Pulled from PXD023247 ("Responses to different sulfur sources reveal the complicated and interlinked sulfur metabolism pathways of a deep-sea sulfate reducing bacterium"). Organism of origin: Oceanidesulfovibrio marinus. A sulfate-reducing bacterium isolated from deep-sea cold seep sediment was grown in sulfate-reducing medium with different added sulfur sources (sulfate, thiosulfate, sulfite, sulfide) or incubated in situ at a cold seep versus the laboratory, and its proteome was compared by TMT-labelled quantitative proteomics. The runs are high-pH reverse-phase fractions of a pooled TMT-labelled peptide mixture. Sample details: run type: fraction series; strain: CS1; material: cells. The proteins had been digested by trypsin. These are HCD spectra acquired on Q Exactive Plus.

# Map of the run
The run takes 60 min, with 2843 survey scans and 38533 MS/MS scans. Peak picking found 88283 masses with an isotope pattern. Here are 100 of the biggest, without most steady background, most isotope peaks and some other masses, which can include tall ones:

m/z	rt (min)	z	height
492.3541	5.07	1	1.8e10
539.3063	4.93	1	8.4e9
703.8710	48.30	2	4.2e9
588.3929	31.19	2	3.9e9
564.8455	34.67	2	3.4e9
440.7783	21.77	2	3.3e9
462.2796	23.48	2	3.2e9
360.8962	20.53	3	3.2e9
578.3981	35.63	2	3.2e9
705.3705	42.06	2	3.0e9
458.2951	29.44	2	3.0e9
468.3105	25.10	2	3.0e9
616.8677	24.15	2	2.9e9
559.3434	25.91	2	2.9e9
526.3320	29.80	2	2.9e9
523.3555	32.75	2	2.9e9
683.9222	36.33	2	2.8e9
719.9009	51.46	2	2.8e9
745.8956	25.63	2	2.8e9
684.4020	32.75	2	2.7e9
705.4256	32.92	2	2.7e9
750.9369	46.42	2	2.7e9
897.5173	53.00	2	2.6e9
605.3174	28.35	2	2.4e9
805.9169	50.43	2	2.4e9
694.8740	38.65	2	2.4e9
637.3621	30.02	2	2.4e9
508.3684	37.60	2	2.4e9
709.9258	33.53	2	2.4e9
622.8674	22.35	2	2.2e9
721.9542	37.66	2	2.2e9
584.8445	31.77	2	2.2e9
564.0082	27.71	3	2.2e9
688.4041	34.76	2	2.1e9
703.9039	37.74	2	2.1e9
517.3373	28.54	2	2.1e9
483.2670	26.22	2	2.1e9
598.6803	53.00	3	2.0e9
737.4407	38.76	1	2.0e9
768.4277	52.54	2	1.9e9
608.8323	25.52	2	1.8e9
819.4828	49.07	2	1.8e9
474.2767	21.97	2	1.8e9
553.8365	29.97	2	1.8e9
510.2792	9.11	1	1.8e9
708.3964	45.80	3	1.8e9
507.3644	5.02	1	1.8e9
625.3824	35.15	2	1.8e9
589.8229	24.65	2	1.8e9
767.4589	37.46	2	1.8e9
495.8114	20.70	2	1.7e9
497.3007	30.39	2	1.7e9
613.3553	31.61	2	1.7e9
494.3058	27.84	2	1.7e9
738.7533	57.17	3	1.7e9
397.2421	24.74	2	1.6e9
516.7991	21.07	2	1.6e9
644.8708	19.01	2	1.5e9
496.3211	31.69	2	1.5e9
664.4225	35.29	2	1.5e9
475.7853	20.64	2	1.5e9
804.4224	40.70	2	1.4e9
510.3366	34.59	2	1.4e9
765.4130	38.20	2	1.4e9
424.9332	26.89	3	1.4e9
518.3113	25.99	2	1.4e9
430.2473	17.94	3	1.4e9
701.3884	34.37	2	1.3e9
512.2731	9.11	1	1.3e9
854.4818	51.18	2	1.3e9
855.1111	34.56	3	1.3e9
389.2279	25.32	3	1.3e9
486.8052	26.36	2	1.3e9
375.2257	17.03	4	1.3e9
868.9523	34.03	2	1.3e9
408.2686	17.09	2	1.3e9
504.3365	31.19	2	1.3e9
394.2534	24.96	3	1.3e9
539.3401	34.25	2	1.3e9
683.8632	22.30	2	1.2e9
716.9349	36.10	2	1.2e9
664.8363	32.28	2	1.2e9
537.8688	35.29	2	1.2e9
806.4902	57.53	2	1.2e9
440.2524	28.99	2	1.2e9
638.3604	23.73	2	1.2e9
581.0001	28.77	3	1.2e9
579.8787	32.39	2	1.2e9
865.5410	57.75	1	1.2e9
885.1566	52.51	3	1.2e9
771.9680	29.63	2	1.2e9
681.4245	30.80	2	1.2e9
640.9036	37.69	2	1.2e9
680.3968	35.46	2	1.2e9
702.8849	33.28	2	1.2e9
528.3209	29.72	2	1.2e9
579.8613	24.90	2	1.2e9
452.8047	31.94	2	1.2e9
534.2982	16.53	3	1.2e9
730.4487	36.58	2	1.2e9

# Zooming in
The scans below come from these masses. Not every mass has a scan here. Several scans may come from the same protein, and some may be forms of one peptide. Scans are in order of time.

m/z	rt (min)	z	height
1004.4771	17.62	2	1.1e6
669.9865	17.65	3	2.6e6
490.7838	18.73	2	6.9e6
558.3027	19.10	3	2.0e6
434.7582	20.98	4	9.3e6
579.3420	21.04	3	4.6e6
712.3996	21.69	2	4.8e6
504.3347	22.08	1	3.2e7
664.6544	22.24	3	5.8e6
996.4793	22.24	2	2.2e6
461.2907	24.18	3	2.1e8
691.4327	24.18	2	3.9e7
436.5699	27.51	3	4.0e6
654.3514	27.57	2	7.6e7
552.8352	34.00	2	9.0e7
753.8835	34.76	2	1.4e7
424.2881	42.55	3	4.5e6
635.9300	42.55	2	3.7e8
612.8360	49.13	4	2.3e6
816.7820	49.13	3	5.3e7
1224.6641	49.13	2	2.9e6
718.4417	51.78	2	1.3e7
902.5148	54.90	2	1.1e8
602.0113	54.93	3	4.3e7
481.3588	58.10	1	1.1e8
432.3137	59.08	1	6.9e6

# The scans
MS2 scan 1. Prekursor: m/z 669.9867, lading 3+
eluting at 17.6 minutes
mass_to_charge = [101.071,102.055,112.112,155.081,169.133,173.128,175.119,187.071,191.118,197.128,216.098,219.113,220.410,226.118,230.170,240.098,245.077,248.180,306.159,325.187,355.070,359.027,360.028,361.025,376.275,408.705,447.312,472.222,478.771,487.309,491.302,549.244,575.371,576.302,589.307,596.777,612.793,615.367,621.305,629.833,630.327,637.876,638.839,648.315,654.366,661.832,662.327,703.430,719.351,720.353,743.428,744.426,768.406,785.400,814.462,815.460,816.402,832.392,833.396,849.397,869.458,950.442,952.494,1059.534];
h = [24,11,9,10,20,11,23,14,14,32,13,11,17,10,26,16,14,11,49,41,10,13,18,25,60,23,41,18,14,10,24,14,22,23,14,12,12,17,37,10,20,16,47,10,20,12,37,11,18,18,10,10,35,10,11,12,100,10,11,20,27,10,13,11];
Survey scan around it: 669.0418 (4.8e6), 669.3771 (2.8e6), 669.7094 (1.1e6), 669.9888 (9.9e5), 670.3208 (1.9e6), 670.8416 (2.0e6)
Fragment assignments: imm Q = 101.071, imm E = 102.055, y1 = 175.119, whole tag = 230.170, y2 = 306.159, y7(2+) = 408.705, y4 = 549.244, b3 = 576.302, y5 = 662.327, y6 = 719.351, b5 = 720.353, b6-CH4SO = 785.400, y7 = 816.402, b6 = 849.397, b7 = 950.442
Ranked matches:
1) [TMT6plex]-M[Oxidation]AQSGETNQPGIQDMR, probability 0.99
From: Efflux RND transporter periplasmic adaptor subunit (DQK91_11225, A0A6P1ZH94)

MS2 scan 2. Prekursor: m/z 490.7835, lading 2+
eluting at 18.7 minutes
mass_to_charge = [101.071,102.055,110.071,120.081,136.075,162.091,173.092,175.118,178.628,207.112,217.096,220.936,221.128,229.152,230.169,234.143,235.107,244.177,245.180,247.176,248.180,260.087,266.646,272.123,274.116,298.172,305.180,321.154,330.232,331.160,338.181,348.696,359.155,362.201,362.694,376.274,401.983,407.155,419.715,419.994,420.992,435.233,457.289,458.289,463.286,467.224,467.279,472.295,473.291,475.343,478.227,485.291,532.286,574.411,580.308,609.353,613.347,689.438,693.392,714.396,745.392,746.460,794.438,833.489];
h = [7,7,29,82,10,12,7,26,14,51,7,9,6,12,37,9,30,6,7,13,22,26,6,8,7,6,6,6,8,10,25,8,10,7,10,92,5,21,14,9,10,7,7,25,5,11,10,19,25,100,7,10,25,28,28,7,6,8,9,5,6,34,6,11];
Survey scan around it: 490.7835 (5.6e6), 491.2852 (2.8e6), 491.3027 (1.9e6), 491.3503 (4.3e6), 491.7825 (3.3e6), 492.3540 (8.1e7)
Fragment assignments: imm F = 120.081, a2 = 207.112, b2-H2O = 217.096, whole tag = 230.169, b2 = 235.107, int. SGD = 260.087, int. GDV = 272.123, b3-H2O = 274.116, int. SGDV = 359.155, y1 = 376.274, b4 = 407.155, y2 = 475.343, y3 = 574.411, y4 = 689.438, y5 = 746.460, y6 = 833.489
Ranked matches:
1) FSGDVVK[TMT6plex], probability 0.99
From: Inosine-5'-monophosphate dehydrogenase (guaB, A0A6P1ZEJ9)

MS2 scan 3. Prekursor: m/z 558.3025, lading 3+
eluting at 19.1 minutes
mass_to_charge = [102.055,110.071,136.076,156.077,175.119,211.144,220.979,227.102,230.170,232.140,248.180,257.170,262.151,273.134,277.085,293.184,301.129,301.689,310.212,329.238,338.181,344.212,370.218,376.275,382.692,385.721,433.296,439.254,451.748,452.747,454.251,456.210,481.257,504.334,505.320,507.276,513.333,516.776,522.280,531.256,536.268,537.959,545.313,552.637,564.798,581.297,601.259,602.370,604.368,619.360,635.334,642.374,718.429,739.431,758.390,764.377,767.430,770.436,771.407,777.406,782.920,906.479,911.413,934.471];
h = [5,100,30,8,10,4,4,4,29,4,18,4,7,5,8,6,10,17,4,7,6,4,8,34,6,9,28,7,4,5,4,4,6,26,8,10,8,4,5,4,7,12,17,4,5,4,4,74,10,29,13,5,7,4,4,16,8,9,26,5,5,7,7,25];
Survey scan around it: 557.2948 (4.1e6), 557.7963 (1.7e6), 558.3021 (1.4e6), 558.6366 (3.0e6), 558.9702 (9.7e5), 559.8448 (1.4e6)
Fragment assignments: imm E = 102.055, imm H = 110.071, imm Y = 136.076, int. EP = 227.102, whole tag = 230.170, int. YH-CO = 273.134, int. YH = 301.129, y3(2+) = 301.689, b1 = 329.238, y4(2+) = 370.218, y1 = 376.275, y5(2+) = 451.748, y2 = 505.320, b7(2+) = 536.268, b3 = 545.313, y7(2+) = 564.798, y3 = 602.370, y4 = 739.431, b5 = 771.407, a6 = 906.479, b6 = 934.471
Ranked matches:
1) [TMT6plex]-VSEPEYHPEK[TMT6plex], probability 0.99
From: Histone deacetylase (DQK91_07335, A0A6P1ZJ03)

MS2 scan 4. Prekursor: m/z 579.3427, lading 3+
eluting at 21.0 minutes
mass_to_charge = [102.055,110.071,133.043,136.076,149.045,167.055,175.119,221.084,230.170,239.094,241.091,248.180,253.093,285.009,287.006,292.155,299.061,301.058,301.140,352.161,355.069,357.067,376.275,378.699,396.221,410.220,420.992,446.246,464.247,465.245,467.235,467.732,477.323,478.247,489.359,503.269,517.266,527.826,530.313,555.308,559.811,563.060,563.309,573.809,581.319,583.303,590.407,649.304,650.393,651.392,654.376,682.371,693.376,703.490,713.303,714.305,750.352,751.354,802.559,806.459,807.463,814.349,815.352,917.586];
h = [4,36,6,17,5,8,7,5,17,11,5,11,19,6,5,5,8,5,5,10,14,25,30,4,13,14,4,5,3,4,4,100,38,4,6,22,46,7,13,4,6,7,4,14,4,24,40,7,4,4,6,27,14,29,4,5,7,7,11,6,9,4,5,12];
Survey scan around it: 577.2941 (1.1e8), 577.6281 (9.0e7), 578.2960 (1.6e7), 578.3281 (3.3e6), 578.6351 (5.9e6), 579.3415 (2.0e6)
Fragment assignments: imm E = 102.055, imm H = 110.071, whole tag = 230.170, int. HD = 253.093, b3(2+) = 292.155, int. VHD = 352.161, y1 = 376.275, b5(2+) = 410.220, b2 = 446.246, int. HDVI = 465.245, b6(2+) = 467.732, y2 = 477.323, b7(2+) = 517.266, y7(2+) = 527.826, a3 = 555.308, b8(2+) = 573.809, b3 = 583.303, y3 = 590.407, a4 = 654.376, b4 = 682.371, y4 = 703.490, y5 = 802.559, y6 = 917.586
Ranked matches:
1) [TMT6plex]-ESHVHDVIITK[TMT6plex], probability 0.99
From: Inosine-5'-monophosphate dehydrogenase (guaB, A0A6P1ZEJ9)

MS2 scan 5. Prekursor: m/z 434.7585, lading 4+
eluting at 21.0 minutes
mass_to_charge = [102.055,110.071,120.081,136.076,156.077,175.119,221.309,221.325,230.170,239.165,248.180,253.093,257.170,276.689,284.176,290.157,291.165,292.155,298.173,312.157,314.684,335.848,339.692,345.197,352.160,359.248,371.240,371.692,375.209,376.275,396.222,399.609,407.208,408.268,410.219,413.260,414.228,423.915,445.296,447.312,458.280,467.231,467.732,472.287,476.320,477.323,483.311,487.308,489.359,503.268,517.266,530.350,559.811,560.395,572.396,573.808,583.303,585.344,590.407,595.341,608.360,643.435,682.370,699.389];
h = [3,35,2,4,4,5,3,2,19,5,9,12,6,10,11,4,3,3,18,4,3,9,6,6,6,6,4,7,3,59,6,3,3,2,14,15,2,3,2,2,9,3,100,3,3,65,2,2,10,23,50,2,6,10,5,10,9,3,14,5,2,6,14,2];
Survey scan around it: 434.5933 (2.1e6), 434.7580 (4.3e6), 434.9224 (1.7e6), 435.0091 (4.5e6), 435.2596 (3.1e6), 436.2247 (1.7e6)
Same neutral mass as scan 4, in a different charge state and at about the same time. Shared peaks include that scan's b4, b5(2+), b6(2+), b7(2+), b8(2+), y1, y2 and y3.
Fragment assignments: imm E = 102.055, imm H = 110.071, whole tag = 230.170, y2(2+) = 239.165, int. HD = 253.093, b3(2+) = 292.155, b6(3+) = 312.157, int. VHD = 352.160, y1-NH3 = 359.248, y1 = 376.275, b5(2+) = 410.219, b6(2+) = 467.732, y2 = 477.323, b7(2+) = 517.266, y3-H2O = 572.396, b8(2+) = 573.808, b3 = 583.303, y3 = 590.407, b4 = 682.370
Ranked matches:
1) [TMT6plex]-ESHVHDVIITK[TMT6plex], probability 0.99
From: Inosine-5'-monophosphate dehydrogenase (guaB, A0A6P1ZEJ9)

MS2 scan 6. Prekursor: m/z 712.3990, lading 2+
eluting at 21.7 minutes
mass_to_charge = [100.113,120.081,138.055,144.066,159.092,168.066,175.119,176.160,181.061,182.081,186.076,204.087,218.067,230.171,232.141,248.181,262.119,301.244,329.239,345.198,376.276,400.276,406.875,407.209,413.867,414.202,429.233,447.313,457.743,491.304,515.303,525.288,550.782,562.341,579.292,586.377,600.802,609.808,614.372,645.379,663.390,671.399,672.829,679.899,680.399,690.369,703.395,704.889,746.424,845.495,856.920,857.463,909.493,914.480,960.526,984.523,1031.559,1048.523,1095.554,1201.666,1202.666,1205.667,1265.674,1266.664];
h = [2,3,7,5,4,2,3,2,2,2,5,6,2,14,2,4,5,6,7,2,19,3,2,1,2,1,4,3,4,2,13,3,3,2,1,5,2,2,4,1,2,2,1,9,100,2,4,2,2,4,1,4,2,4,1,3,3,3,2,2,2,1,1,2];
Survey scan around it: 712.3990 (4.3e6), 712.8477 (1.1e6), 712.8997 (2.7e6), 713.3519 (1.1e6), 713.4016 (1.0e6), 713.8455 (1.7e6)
Fragment assignments: whole tag = 230.171, a1 = 301.244, b1 = 329.239, y1 = 376.276, b2 = 400.276, y2 = 491.304, b3 = 515.303, y3 = 562.341, a4 = 586.377, b4 = 614.372, y4-H2O = 645.379, y4 = 663.390, precursor-CH4SO(2+) = 680.399, precursor-H2O(2+) = 703.395, y5-CH4SO = 746.424, y6-CH4SO = 845.495, y6 = 909.493, y7-CH4SO = 960.526, b8-CH4SO = 984.523, y8-CH4SO = 1031.559, b8 = 1048.523, y8 = 1095.554
Ranked matches:
1) [TMT6plex]-VADVM[Oxidation]TADK[TMT6plex], probability 0.99
From: Inosine-5'-monophosphate dehydrogenase (guaB, A0A6P1ZEJ9)

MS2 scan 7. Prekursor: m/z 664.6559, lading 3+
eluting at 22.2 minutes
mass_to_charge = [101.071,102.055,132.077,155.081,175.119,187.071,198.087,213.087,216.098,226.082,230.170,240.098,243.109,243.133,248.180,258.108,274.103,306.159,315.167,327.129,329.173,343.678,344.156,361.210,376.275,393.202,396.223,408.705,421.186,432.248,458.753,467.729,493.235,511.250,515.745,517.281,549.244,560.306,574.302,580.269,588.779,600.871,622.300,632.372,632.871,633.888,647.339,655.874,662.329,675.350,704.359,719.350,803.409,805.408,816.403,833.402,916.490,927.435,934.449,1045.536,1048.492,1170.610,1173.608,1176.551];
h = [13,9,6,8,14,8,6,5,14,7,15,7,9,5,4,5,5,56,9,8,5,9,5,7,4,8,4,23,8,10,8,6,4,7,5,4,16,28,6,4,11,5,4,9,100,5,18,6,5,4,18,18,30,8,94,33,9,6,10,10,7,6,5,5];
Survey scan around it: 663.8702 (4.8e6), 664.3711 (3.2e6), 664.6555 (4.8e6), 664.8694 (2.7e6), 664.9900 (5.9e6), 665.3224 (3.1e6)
Relative to scan 1, this peptide measures about 15.99 Da lighter. Shared peaks include scan 1's y1, y2, y4, y5, y6, y7 and y7(2+). Shifted by that mass: scan 1's b3 to 560.306, b5 to 704.359, b6 to 833.402, b7 to 934.449.
Fragment assignments: imm Q = 101.071, imm E = 102.055, int. PG = 155.081, y1 = 175.119, int. GE = 187.071, int. QS-H2O = 198.087, int. QS = 216.098, whole tag = 230.170, int. NQ = 243.109, int. SGE = 274.103, y2 = 306.159, int. TNQ = 344.156, b1 = 361.210, int. QPGI = 396.223, y7(2+) = 408.705, y3 = 421.186, b2 = 432.248, int. PGIQD = 511.250, y4 = 549.244, b3 = 560.306, b4 = 647.339, y5 = 662.329, b5 = 704.359, y6 = 719.350, a6 = 805.408, y7 = 816.403, b6 = 833.402, y8-NH3 = 927.435, b7 = 934.449, b8 = 1048.492, b9 = 1176.551
Ranked matches:
1) [TMT6plex]-MAQSGETNQPGIQDMR, probability 0.99
From: Efflux RND transporter periplasmic adaptor subunit (DQK91_11225, A0A6P1ZH94)

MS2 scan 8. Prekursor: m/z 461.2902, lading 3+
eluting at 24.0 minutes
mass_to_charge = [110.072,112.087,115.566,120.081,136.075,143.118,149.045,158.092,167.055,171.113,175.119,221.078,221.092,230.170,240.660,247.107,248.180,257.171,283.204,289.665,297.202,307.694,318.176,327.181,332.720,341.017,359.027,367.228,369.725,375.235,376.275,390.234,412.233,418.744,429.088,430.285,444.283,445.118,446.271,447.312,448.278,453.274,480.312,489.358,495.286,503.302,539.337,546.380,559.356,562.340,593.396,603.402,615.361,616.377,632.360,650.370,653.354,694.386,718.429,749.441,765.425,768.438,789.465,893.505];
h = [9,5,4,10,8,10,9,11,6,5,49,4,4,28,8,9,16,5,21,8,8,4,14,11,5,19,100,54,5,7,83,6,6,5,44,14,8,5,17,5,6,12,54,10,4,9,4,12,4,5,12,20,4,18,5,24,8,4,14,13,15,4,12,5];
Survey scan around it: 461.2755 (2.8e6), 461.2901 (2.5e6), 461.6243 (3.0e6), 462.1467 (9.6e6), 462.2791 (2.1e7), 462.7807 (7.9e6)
Fragment assignments: imm H = 110.072, whole tag = 230.170, b2(2+) = 240.660, b3(2+) = 297.202, b4(2+) = 332.720, b1 = 367.228, y1 = 376.275, b5(2+) = 390.234, b6(2+) = 418.744, b2 = 480.312, y2 = 489.358, y3 = 546.380, b3 = 593.396, y4 = 603.402, y5 = 718.429, y6 = 789.465, b7 = 893.505
Ranked matches:
1) [TMT6plex]-HIIADGGIK[TMT6plex], probability 0.99
From: Inosine-5'-monophosphate dehydrogenase (guaB, A0A6P1ZEJ9)

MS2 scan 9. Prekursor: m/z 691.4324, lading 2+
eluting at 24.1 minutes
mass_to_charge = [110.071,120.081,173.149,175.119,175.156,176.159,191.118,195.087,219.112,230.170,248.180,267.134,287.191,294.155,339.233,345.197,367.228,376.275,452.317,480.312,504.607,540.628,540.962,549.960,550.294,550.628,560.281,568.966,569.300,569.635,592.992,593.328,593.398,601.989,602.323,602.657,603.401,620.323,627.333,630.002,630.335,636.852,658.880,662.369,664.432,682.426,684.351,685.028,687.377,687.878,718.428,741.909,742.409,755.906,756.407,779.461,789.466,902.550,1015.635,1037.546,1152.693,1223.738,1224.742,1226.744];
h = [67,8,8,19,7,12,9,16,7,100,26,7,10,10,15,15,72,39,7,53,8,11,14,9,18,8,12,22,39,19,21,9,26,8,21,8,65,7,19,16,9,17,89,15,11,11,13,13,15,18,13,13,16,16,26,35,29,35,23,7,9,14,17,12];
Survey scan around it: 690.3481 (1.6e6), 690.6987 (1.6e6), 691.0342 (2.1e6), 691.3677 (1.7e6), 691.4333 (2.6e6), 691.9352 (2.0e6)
The same neutral mass as scan 8, in a different charge state and at about the same time. Recurring here: that scan's b1, b2, b3, y1, y4, y5 and y6.
Fragment assignments: imm H = 110.071, whole tag = 230.170, a1 = 339.233, b1 = 367.228, y1 = 376.275, a2 = 452.317, b2 = 480.312, b3 = 593.398, y4 = 603.401, b4 = 664.432, precursor-H2O(2+) = 682.426, y5 = 718.428, b5 = 779.461, y6 = 789.466, y7 = 902.550, y8 = 1015.635
Ranked matches:
1) [TMT6plex]-HIIADGGIK[TMT6plex], probability 0.99
From: Inosine-5'-monophosphate dehydrogenase (guaB, A0A6P1ZEJ9)

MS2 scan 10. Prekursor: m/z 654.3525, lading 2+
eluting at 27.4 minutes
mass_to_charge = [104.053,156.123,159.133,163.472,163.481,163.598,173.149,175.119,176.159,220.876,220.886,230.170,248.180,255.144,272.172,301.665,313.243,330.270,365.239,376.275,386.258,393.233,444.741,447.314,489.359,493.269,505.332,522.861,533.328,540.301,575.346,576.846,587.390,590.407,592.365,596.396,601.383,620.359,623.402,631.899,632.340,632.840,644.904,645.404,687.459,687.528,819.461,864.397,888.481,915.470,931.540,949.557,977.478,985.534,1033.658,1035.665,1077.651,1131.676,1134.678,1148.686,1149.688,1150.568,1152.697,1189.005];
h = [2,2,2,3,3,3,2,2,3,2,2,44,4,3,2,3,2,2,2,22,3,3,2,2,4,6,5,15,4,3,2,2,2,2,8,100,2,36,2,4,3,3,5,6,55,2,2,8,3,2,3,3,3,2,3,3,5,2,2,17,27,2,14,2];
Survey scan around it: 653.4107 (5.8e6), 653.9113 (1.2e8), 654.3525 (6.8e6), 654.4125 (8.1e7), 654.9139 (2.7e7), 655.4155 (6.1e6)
Fragment assignments: y1 = 175.119, whole tag = 230.170, y2-NH3 = 255.144, y2 = 272.172, a1 = 365.239, b1 = 393.233, b2 = 540.301, y8 = 915.470
Ranked matches:
1) [TMT6plex]-YFNPPSTPR, probability 0.90
From: Histone deacetylase (DQK91_07335, A0A6P1ZJ03)

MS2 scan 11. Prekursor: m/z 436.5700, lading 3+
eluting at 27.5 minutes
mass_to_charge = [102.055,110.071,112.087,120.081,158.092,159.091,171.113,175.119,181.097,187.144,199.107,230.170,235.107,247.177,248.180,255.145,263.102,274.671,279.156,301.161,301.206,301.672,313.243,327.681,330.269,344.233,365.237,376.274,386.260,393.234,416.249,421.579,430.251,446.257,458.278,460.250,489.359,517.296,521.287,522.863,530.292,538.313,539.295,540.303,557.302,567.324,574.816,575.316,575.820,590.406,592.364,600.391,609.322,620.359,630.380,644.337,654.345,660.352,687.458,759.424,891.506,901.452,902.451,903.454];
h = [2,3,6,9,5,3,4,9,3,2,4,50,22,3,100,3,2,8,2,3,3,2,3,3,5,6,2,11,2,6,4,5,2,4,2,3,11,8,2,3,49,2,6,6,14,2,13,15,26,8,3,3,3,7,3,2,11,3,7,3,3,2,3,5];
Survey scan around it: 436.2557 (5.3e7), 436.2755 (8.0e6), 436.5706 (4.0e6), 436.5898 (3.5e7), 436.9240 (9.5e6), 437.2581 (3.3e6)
Same neutral mass as scan 10, in a different charge state and at about the same time. The peaks in common include scan 10's b1, b2 and y1.
Fragment assignments: imm R-NH3 = 112.087, imm F = 120.081, y1-NH3 = 158.092, y1 = 175.119, whole tag = 230.170, y2-NH3 = 255.145, y5(2+) = 279.156, y6(2+) = 327.681, a1 = 365.237, b1 = 393.234, y4 = 460.250, y5-H2O = 539.295, b2 = 540.303, y5 = 557.302, b3 = 654.345
Ranked matches:
1) [TMT6plex]-YFNPPSTPR, probability 0.90
From: Histone deacetylase (DQK91_07335, A0A6P1ZJ03)

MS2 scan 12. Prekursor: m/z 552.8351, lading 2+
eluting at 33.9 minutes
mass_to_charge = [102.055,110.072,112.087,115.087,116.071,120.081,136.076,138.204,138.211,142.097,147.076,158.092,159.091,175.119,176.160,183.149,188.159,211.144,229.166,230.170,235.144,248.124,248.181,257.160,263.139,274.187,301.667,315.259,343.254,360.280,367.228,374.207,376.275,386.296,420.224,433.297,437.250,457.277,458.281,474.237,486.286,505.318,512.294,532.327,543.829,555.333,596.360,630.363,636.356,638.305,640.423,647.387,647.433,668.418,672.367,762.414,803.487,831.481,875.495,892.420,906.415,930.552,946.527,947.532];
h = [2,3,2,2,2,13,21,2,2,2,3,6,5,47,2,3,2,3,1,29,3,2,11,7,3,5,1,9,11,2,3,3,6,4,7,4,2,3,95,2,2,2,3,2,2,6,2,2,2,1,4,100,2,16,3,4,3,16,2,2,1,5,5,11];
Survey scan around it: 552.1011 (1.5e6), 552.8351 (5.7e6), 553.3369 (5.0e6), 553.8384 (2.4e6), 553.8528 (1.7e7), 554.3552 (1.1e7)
Fragment assignments: imm R-NH3 = 112.087, imm Y = 136.076, y1-NH3 = 158.092, y1 = 175.119, int. PI-CO = 183.149, int. PI = 211.144, whole tag = 230.170, int. YV-CO = 235.144, y2-NH3 = 257.160, int. YV = 263.139, y2 = 274.187, a1 = 315.259, b1 = 343.254, int. PIY = 374.207, y3-NH3 = 420.224, y3 = 437.250, b2 = 458.281, y4-H2O = 532.327, precursor-H2O(2+) = 543.829, b3 = 555.333, y5-NH3 = 630.363, a4 = 640.423, y5 = 647.387, b4 = 668.418, y6 = 762.414, a5 = 803.487, b5 = 831.481, b6 = 930.552
Ranked matches:
1) [TMT6plex]-IDPIYVR, probability 0.99
From: Efflux RND transporter periplasmic adaptor subunit (DQK91_11225, A0A6P1ZH94)

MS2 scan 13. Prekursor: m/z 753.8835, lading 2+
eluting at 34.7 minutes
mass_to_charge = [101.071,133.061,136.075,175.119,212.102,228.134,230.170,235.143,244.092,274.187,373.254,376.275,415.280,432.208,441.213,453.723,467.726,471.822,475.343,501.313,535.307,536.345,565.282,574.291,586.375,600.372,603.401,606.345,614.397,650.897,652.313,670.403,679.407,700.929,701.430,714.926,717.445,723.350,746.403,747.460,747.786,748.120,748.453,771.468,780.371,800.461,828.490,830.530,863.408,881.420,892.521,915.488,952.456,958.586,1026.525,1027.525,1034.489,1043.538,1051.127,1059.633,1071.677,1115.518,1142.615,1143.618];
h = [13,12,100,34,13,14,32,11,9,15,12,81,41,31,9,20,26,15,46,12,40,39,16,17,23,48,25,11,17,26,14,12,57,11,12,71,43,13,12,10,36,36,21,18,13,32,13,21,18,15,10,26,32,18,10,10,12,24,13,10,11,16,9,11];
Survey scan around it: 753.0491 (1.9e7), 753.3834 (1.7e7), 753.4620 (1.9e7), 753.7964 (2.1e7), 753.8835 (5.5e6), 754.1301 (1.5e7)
Fragment assignments: imm Q = 101.071, y1 = 133.061, whole tag = 230.170, y3-NH3 = 244.092, b3 = 535.307, b5 = 746.403, b7 = 1034.489
Ranked matches:
1) [TMT6plex]-SAFPNC[Carbamidomethyl]QLVAGN, probability 0.60
From: Inosine-5'-monophosphate dehydrogenase (guaB, A0A6P1ZEJ9), if the peptide is right

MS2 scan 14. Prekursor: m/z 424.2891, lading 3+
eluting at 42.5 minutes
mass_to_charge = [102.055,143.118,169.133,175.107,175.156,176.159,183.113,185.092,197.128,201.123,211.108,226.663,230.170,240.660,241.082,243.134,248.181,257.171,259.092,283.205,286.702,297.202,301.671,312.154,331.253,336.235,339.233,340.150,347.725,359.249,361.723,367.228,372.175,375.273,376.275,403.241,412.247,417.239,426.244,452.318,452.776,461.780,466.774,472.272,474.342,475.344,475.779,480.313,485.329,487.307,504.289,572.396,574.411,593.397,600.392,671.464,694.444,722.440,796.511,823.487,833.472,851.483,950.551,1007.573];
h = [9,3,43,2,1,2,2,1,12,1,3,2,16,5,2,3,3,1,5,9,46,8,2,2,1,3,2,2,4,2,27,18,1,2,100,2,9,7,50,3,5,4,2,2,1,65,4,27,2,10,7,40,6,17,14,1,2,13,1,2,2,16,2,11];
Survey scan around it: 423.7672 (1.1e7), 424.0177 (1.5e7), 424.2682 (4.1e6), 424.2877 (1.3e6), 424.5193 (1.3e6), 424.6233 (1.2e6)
Fragment assignments: whole tag = 230.170, y4(2+) = 336.235, y1-NH3 = 359.249, y1 = 376.275, y2 = 475.344, b3 = 487.307, a4 = 572.396, y3 = 574.411, b4 = 600.392, y4 = 671.464, b6 = 796.511
Ranked matches:
1) [TMT6plex]-ISGLPVVK[TMT6plex], probability 0.99
From: Inosine-5'-monophosphate dehydrogenase (guaB, A0A6P1ZEJ9)

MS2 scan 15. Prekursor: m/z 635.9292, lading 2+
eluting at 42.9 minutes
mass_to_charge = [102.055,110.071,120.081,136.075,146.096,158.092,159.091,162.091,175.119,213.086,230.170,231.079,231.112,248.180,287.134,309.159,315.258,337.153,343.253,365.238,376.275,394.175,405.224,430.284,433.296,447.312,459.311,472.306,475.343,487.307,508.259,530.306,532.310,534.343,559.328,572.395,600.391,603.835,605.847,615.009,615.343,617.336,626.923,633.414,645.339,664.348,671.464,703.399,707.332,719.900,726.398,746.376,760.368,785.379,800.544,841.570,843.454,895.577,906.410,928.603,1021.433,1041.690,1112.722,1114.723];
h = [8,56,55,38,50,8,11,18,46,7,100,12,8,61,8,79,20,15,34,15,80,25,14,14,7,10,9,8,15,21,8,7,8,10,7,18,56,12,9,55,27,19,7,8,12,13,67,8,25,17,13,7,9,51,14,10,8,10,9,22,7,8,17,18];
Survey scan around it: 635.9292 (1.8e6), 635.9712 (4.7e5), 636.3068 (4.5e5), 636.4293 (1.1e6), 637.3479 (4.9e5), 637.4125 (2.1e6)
The same neutral mass as scan 14, in a different charge state and at about the same time. The peaks in common include that scan's b3, b4, y1, y2 and y4.
Fragment assignments: whole tag = 230.170, a1 = 315.258, b1 = 343.253, y1 = 376.275, b2 = 430.284, a3 = 459.311, y2 = 475.343, b3 = 487.307, a4 = 572.395, b4 = 600.391, precursor-H2O(2+) = 626.923, y4 = 671.464, y6 = 841.570, b7 = 895.577, y7 = 928.603
Ranked matches:
1) [TMT6plex]-ISGLPVVK[TMT6plex], probability 0.99
From: Inosine-5'-monophosphate dehydrogenase (guaB, A0A6P1ZEJ9)

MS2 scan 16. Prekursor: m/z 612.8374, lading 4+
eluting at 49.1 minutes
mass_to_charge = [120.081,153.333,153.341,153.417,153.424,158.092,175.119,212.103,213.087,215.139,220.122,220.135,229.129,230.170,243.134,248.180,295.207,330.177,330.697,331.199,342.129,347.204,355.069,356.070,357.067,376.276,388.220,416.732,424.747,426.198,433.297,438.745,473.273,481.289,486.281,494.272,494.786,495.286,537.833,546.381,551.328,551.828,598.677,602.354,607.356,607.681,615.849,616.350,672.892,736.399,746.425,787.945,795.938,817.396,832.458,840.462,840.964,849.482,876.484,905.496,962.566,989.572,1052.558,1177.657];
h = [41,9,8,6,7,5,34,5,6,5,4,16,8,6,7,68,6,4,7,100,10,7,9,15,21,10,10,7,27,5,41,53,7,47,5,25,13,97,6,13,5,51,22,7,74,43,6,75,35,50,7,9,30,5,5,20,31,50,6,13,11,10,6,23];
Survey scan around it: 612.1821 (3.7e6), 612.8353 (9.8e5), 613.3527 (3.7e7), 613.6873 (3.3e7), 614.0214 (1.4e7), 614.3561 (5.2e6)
Fragment assignments: imm F = 120.081, whole tag = 230.170, y1 = 376.276, y2 = 433.297, y3 = 546.381, b7 = 905.496, b8 = 1052.558
Ranked matches:
1) [TMT6plex]-TLYPGSGFPDELGGPNALGK[TMT6plex], probability 0.90
From: Histone deacetylase (DQK91_07335, A0A6P1ZJ03)

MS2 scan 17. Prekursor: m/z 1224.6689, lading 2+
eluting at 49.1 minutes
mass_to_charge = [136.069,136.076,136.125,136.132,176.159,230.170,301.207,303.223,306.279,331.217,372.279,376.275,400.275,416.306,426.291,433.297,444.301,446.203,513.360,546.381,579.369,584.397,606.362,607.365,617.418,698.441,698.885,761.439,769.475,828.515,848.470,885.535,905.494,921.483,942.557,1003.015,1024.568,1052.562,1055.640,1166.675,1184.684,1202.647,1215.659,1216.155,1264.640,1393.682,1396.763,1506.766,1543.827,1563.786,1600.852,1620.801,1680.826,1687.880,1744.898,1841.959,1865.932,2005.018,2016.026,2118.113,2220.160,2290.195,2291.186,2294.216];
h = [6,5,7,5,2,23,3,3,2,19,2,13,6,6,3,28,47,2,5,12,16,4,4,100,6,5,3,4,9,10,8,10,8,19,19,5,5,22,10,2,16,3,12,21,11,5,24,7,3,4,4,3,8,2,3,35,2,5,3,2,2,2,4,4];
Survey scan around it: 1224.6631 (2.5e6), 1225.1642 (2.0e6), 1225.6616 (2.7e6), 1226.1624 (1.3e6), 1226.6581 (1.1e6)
The same neutral mass as scan 16, at another charge and at about the same time. The peaks in common include that scan's b7, b8, y1, y2 and y3.
Fragment assignments: imm Y = 136.076, whole tag = 230.170, a1 = 303.223, b1 = 331.217, y1 = 376.275, a2 = 416.306, b2-H2O = 426.291, y2 = 433.297, b2 = 444.301, int. PGSGF = 446.203, y3 = 546.381, a3 = 579.369, b3 = 607.365, y4 = 617.418, y12(2+) = 698.885, b5 = 761.439, y6 = 828.515, b6 = 848.470, y7 = 885.535, b7 = 905.494, y17(2+) = 921.483, y8 = 942.557, y18(2+) = 1003.015, a8 = 1024.568, b8 = 1052.562, y9 = 1055.640, y10-H2O = 1166.675, y10 = 1184.684, precursor-H2O(2+) = 1215.659, precursor-NH3(2+) = 1216.155, b10 = 1264.640, b11 = 1393.682, y12 = 1396.763, b12 = 1506.766, y13 = 1543.827, b13 = 1563.786, y14 = 1600.852, b14 = 1620.801, y15 = 1687.880, y16 = 1744.898, y17 = 1841.959, y18 = 2005.018, b18 = 2016.026, y19 = 2118.113
Ranked matches:
1) [TMT6plex]-TLYPGSGFPDELGGPNALGK[TMT6plex], probability 0.99
From: Histone deacetylase (DQK91_07335, A0A6P1ZJ03)
Further peaks fit a co-eluting peptide: [TMT6plex]-AVLANAPVC[Carbamidomethyl]TSVLSYEEAVAR (2+, m/z 1225.16): b2 = 400.275, b3 = 513.360, b4 = 584.397, b5 = 698.441, b6 = 769.475, y15 = 1680.826

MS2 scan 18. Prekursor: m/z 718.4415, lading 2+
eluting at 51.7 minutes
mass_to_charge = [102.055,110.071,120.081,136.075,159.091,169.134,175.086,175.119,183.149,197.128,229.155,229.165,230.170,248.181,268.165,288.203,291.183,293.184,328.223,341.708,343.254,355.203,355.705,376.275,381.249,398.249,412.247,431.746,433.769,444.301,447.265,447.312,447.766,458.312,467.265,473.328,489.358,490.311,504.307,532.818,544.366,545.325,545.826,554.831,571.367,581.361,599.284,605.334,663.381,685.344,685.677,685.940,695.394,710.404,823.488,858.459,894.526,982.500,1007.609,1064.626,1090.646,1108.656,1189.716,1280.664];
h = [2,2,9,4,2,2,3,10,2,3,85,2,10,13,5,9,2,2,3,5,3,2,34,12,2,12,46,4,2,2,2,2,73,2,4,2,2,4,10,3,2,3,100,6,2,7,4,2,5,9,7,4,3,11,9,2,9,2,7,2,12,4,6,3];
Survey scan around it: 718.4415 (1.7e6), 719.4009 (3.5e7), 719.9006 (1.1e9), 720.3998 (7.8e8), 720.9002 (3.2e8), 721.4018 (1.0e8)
Fragment assignments: imm E = 102.055, imm H = 110.071, int. VP-CO = 169.134, int. VP = 197.128, y2 = 229.155, whole tag = 230.170, y3 = 328.223, b1 = 343.254, b5(2+) = 412.247, b2 = 444.301, b6(2+) = 447.766, b7(2+) = 504.307, b8-H2O(2+) = 545.826, b8(2+) = 554.831, b3 = 581.361, b4 = 710.404, b5 = 823.488, b6 = 894.526, b7 = 1007.609, b8-H2O = 1090.646, b8 = 1108.656, b9-H2O = 1189.716
Ranked matches:
1) [TMT6plex]-LTHEIALTVPL, probability 0.99
From: Inosine-5'-monophosphate dehydrogenase (guaB, A0A6P1ZEJ9)

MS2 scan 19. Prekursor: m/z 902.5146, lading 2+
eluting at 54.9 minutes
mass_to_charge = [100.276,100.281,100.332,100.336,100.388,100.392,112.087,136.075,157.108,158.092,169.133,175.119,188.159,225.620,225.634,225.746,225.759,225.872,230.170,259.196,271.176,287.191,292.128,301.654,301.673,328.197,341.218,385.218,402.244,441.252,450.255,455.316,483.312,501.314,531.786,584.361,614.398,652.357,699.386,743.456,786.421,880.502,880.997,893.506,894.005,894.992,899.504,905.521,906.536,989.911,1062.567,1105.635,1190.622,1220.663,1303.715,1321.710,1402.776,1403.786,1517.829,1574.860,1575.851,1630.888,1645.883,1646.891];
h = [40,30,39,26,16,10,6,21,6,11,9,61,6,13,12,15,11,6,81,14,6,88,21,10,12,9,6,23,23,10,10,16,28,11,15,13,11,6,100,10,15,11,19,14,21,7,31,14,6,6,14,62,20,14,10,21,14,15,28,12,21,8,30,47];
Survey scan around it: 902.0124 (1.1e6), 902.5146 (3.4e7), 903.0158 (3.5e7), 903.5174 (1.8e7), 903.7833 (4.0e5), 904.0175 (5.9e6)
Fragment assignments: imm R-NH3 = 112.087, imm Y = 136.075, y1-H2O = 157.108, y1-NH3 = 158.092, y1 = 175.119, whole tag = 230.170, a1 = 259.196, y2-NH3 = 271.176, b1 = 287.191, int. YQ = 292.128, y3-NH3 = 328.197, int. QLV = 341.218, y4-NH3 = 385.218, y4 = 402.244, a3 = 455.316, b3 = 483.312, y5 = 501.314, b4 = 584.361, y6 = 614.398, y12-H2O(2+) = 652.357, b5 = 699.386, b6 = 786.421, precursor-H2O(2+) = 893.506, precursor-NH3(2+) = 894.005, b7 = 899.504, y8 = 905.521, b8 = 1062.567, y10 = 1105.635, b9 = 1190.622, y11 = 1220.663, b10 = 1303.715, y12 = 1321.710, b11 = 1402.776, b11 13C = 1403.786, y14 = 1517.829
Ranked matches:
1) [TMT6plex]-GPVTDSLYQLVGGLR, probability 0.99
From: Inosine-5'-monophosphate dehydrogenase (guaB, A0A6P1ZEJ9)

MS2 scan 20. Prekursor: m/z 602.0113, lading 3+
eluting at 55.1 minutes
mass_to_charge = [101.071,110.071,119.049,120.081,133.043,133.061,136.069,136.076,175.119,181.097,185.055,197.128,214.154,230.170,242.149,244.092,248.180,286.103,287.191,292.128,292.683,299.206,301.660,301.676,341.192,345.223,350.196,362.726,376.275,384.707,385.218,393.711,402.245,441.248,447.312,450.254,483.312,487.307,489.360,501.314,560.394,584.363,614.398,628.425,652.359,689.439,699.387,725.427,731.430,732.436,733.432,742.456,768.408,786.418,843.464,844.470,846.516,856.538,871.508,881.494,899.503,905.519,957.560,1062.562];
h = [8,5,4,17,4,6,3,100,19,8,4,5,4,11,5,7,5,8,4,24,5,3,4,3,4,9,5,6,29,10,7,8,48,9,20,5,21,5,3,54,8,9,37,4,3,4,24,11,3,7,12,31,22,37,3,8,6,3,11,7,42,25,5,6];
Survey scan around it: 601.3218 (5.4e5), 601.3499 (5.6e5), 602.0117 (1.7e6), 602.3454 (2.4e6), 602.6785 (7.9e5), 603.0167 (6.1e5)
The same neutral mass as scan 19, at another charge and at about the same time. The peaks in common include that scan's b6, b7, b8, y1, y4, y5, y6 and y8.
Fragment assignments: imm Q = 101.071, imm Y = 136.076, y1 = 175.119, int. PV = 197.128, int. QL-CO = 214.154, whole tag = 230.170, int. QL = 242.149, b1 = 287.191, int. YQ = 292.128, y3 = 345.223, y4-NH3 = 385.218, y4 = 402.245, b3 = 483.312, y5 = 501.314, b4 = 584.363, y6 = 614.398, y12-H2O(2+) = 652.359, b5 = 699.387, y7-NH3 = 725.427, y7 = 742.456, b6-H2O = 768.408, b6 = 786.418, a7 = 871.508, b7-H2O = 881.494, b7 = 899.503, y8 = 905.519, b8 = 1062.562
Ranked matches:
1) [TMT6plex]-GPVTDSLYQLVGGLR, probability 0.99
From: Inosine-5'-monophosphate dehydrogenase (guaB, A0A6P1ZEJ9)

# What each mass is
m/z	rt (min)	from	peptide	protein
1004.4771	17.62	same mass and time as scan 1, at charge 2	[TMT6plex]-M[Oxidation]AQSGETNQPGIQDMR	Efflux RND transporter periplasmic adaptor subunit (A0A6P1ZH94)
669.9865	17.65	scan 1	[TMT6plex]-M[Oxidation]AQSGETNQPGIQDMR	Efflux RND transporter periplasmic adaptor subunit (A0A6P1ZH94)
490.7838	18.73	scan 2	FSGDVVK[TMT6plex]	guaB
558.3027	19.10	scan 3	[TMT6plex]-VSEPEYHPEK[TMT6plex]	Histone deacetylase (A0A6P1ZJ03)
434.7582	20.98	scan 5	[TMT6plex]-ESHVHDVIITK[TMT6plex]	guaB
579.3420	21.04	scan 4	[TMT6plex]-ESHVHDVIITK[TMT6plex]	guaB
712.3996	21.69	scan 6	[TMT6plex]-VADVM[Oxidation]TADK[TMT6plex]	guaB
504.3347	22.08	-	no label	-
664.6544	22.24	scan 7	[TMT6plex]-MAQSGETNQPGIQDMR	Efflux RND transporter periplasmic adaptor subunit (A0A6P1ZH94)
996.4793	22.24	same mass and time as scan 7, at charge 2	[TMT6plex]-MAQSGETNQPGIQDMR	Efflux RND transporter periplasmic adaptor subunit (A0A6P1ZH94)
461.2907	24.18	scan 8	[TMT6plex]-HIIADGGIK[TMT6plex]	guaB
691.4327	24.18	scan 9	[TMT6plex]-HIIADGGIK[TMT6plex]	guaB
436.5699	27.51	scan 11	[TMT6plex]-YFNPPSTPR	Histone deacetylase (A0A6P1ZJ03)
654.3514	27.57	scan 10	[TMT6plex]-YFNPPSTPR	Histone deacetylase (A0A6P1ZJ03)
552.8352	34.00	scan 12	[TMT6plex]-IDPIYVR	Efflux RND transporter periplasmic adaptor subunit (A0A6P1ZH94)
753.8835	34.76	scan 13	[TMT6plex]-SAFPNC[Carbamidomethyl]QLVAGN (uncertain)	guaB, if the peptide is right
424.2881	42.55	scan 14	[TMT6plex]-ISGLPVVK[TMT6plex]	guaB
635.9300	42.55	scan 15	[TMT6plex]-ISGLPVVK[TMT6plex]	guaB
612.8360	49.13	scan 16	[TMT6plex]-TLYPGSGFPDELGGPNALGK[TMT6plex]	Histone deacetylase (A0A6P1ZJ03)
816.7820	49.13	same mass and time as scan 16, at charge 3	[TMT6plex]-TLYPGSGFPDELGGPNALGK[TMT6plex]	Histone deacetylase (A0A6P1ZJ03)
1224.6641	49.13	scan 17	[TMT6plex]-TLYPGSGFPDELGGPNALGK[TMT6plex]	Histone deacetylase (A0A6P1ZJ03)
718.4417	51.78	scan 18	[TMT6plex]-LTHEIALTVPL	guaB
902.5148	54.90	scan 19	[TMT6plex]-GPVTDSLYQLVGGLR	guaB
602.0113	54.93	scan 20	[TMT6plex]-GPVTDSLYQLVGGLR	guaB
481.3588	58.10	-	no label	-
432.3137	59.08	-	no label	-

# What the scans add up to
- Scans 1, 7 and 12: 2 peptides of Efflux RND transporter periplasmic adaptor subunit (DQK91_11225, A0A6P1ZH94). These scans cover residues 228-234 and 248-263 of its 412 residues.
- Scans 2, 4, 5, 6, 8, 9, 14, 15, 18, 19 and 20: 7 peptides of Inosine-5'-monophosphate dehydrogenase (guaB, A0A6P1ZEJ9). These scans cover residues 34-44, 118-125, 148-156, 332-347, 425-439 and 469-479 of its 489 residues. Scan 13 may belong here too.
- Scans 3, 10, 11, 16 and 17: 3 peptides of Histone deacetylase (DQK91_07335, A0A6P1ZJ03). These scans cover residues 179-198, 300-309 and 331-339 of its 439 residues.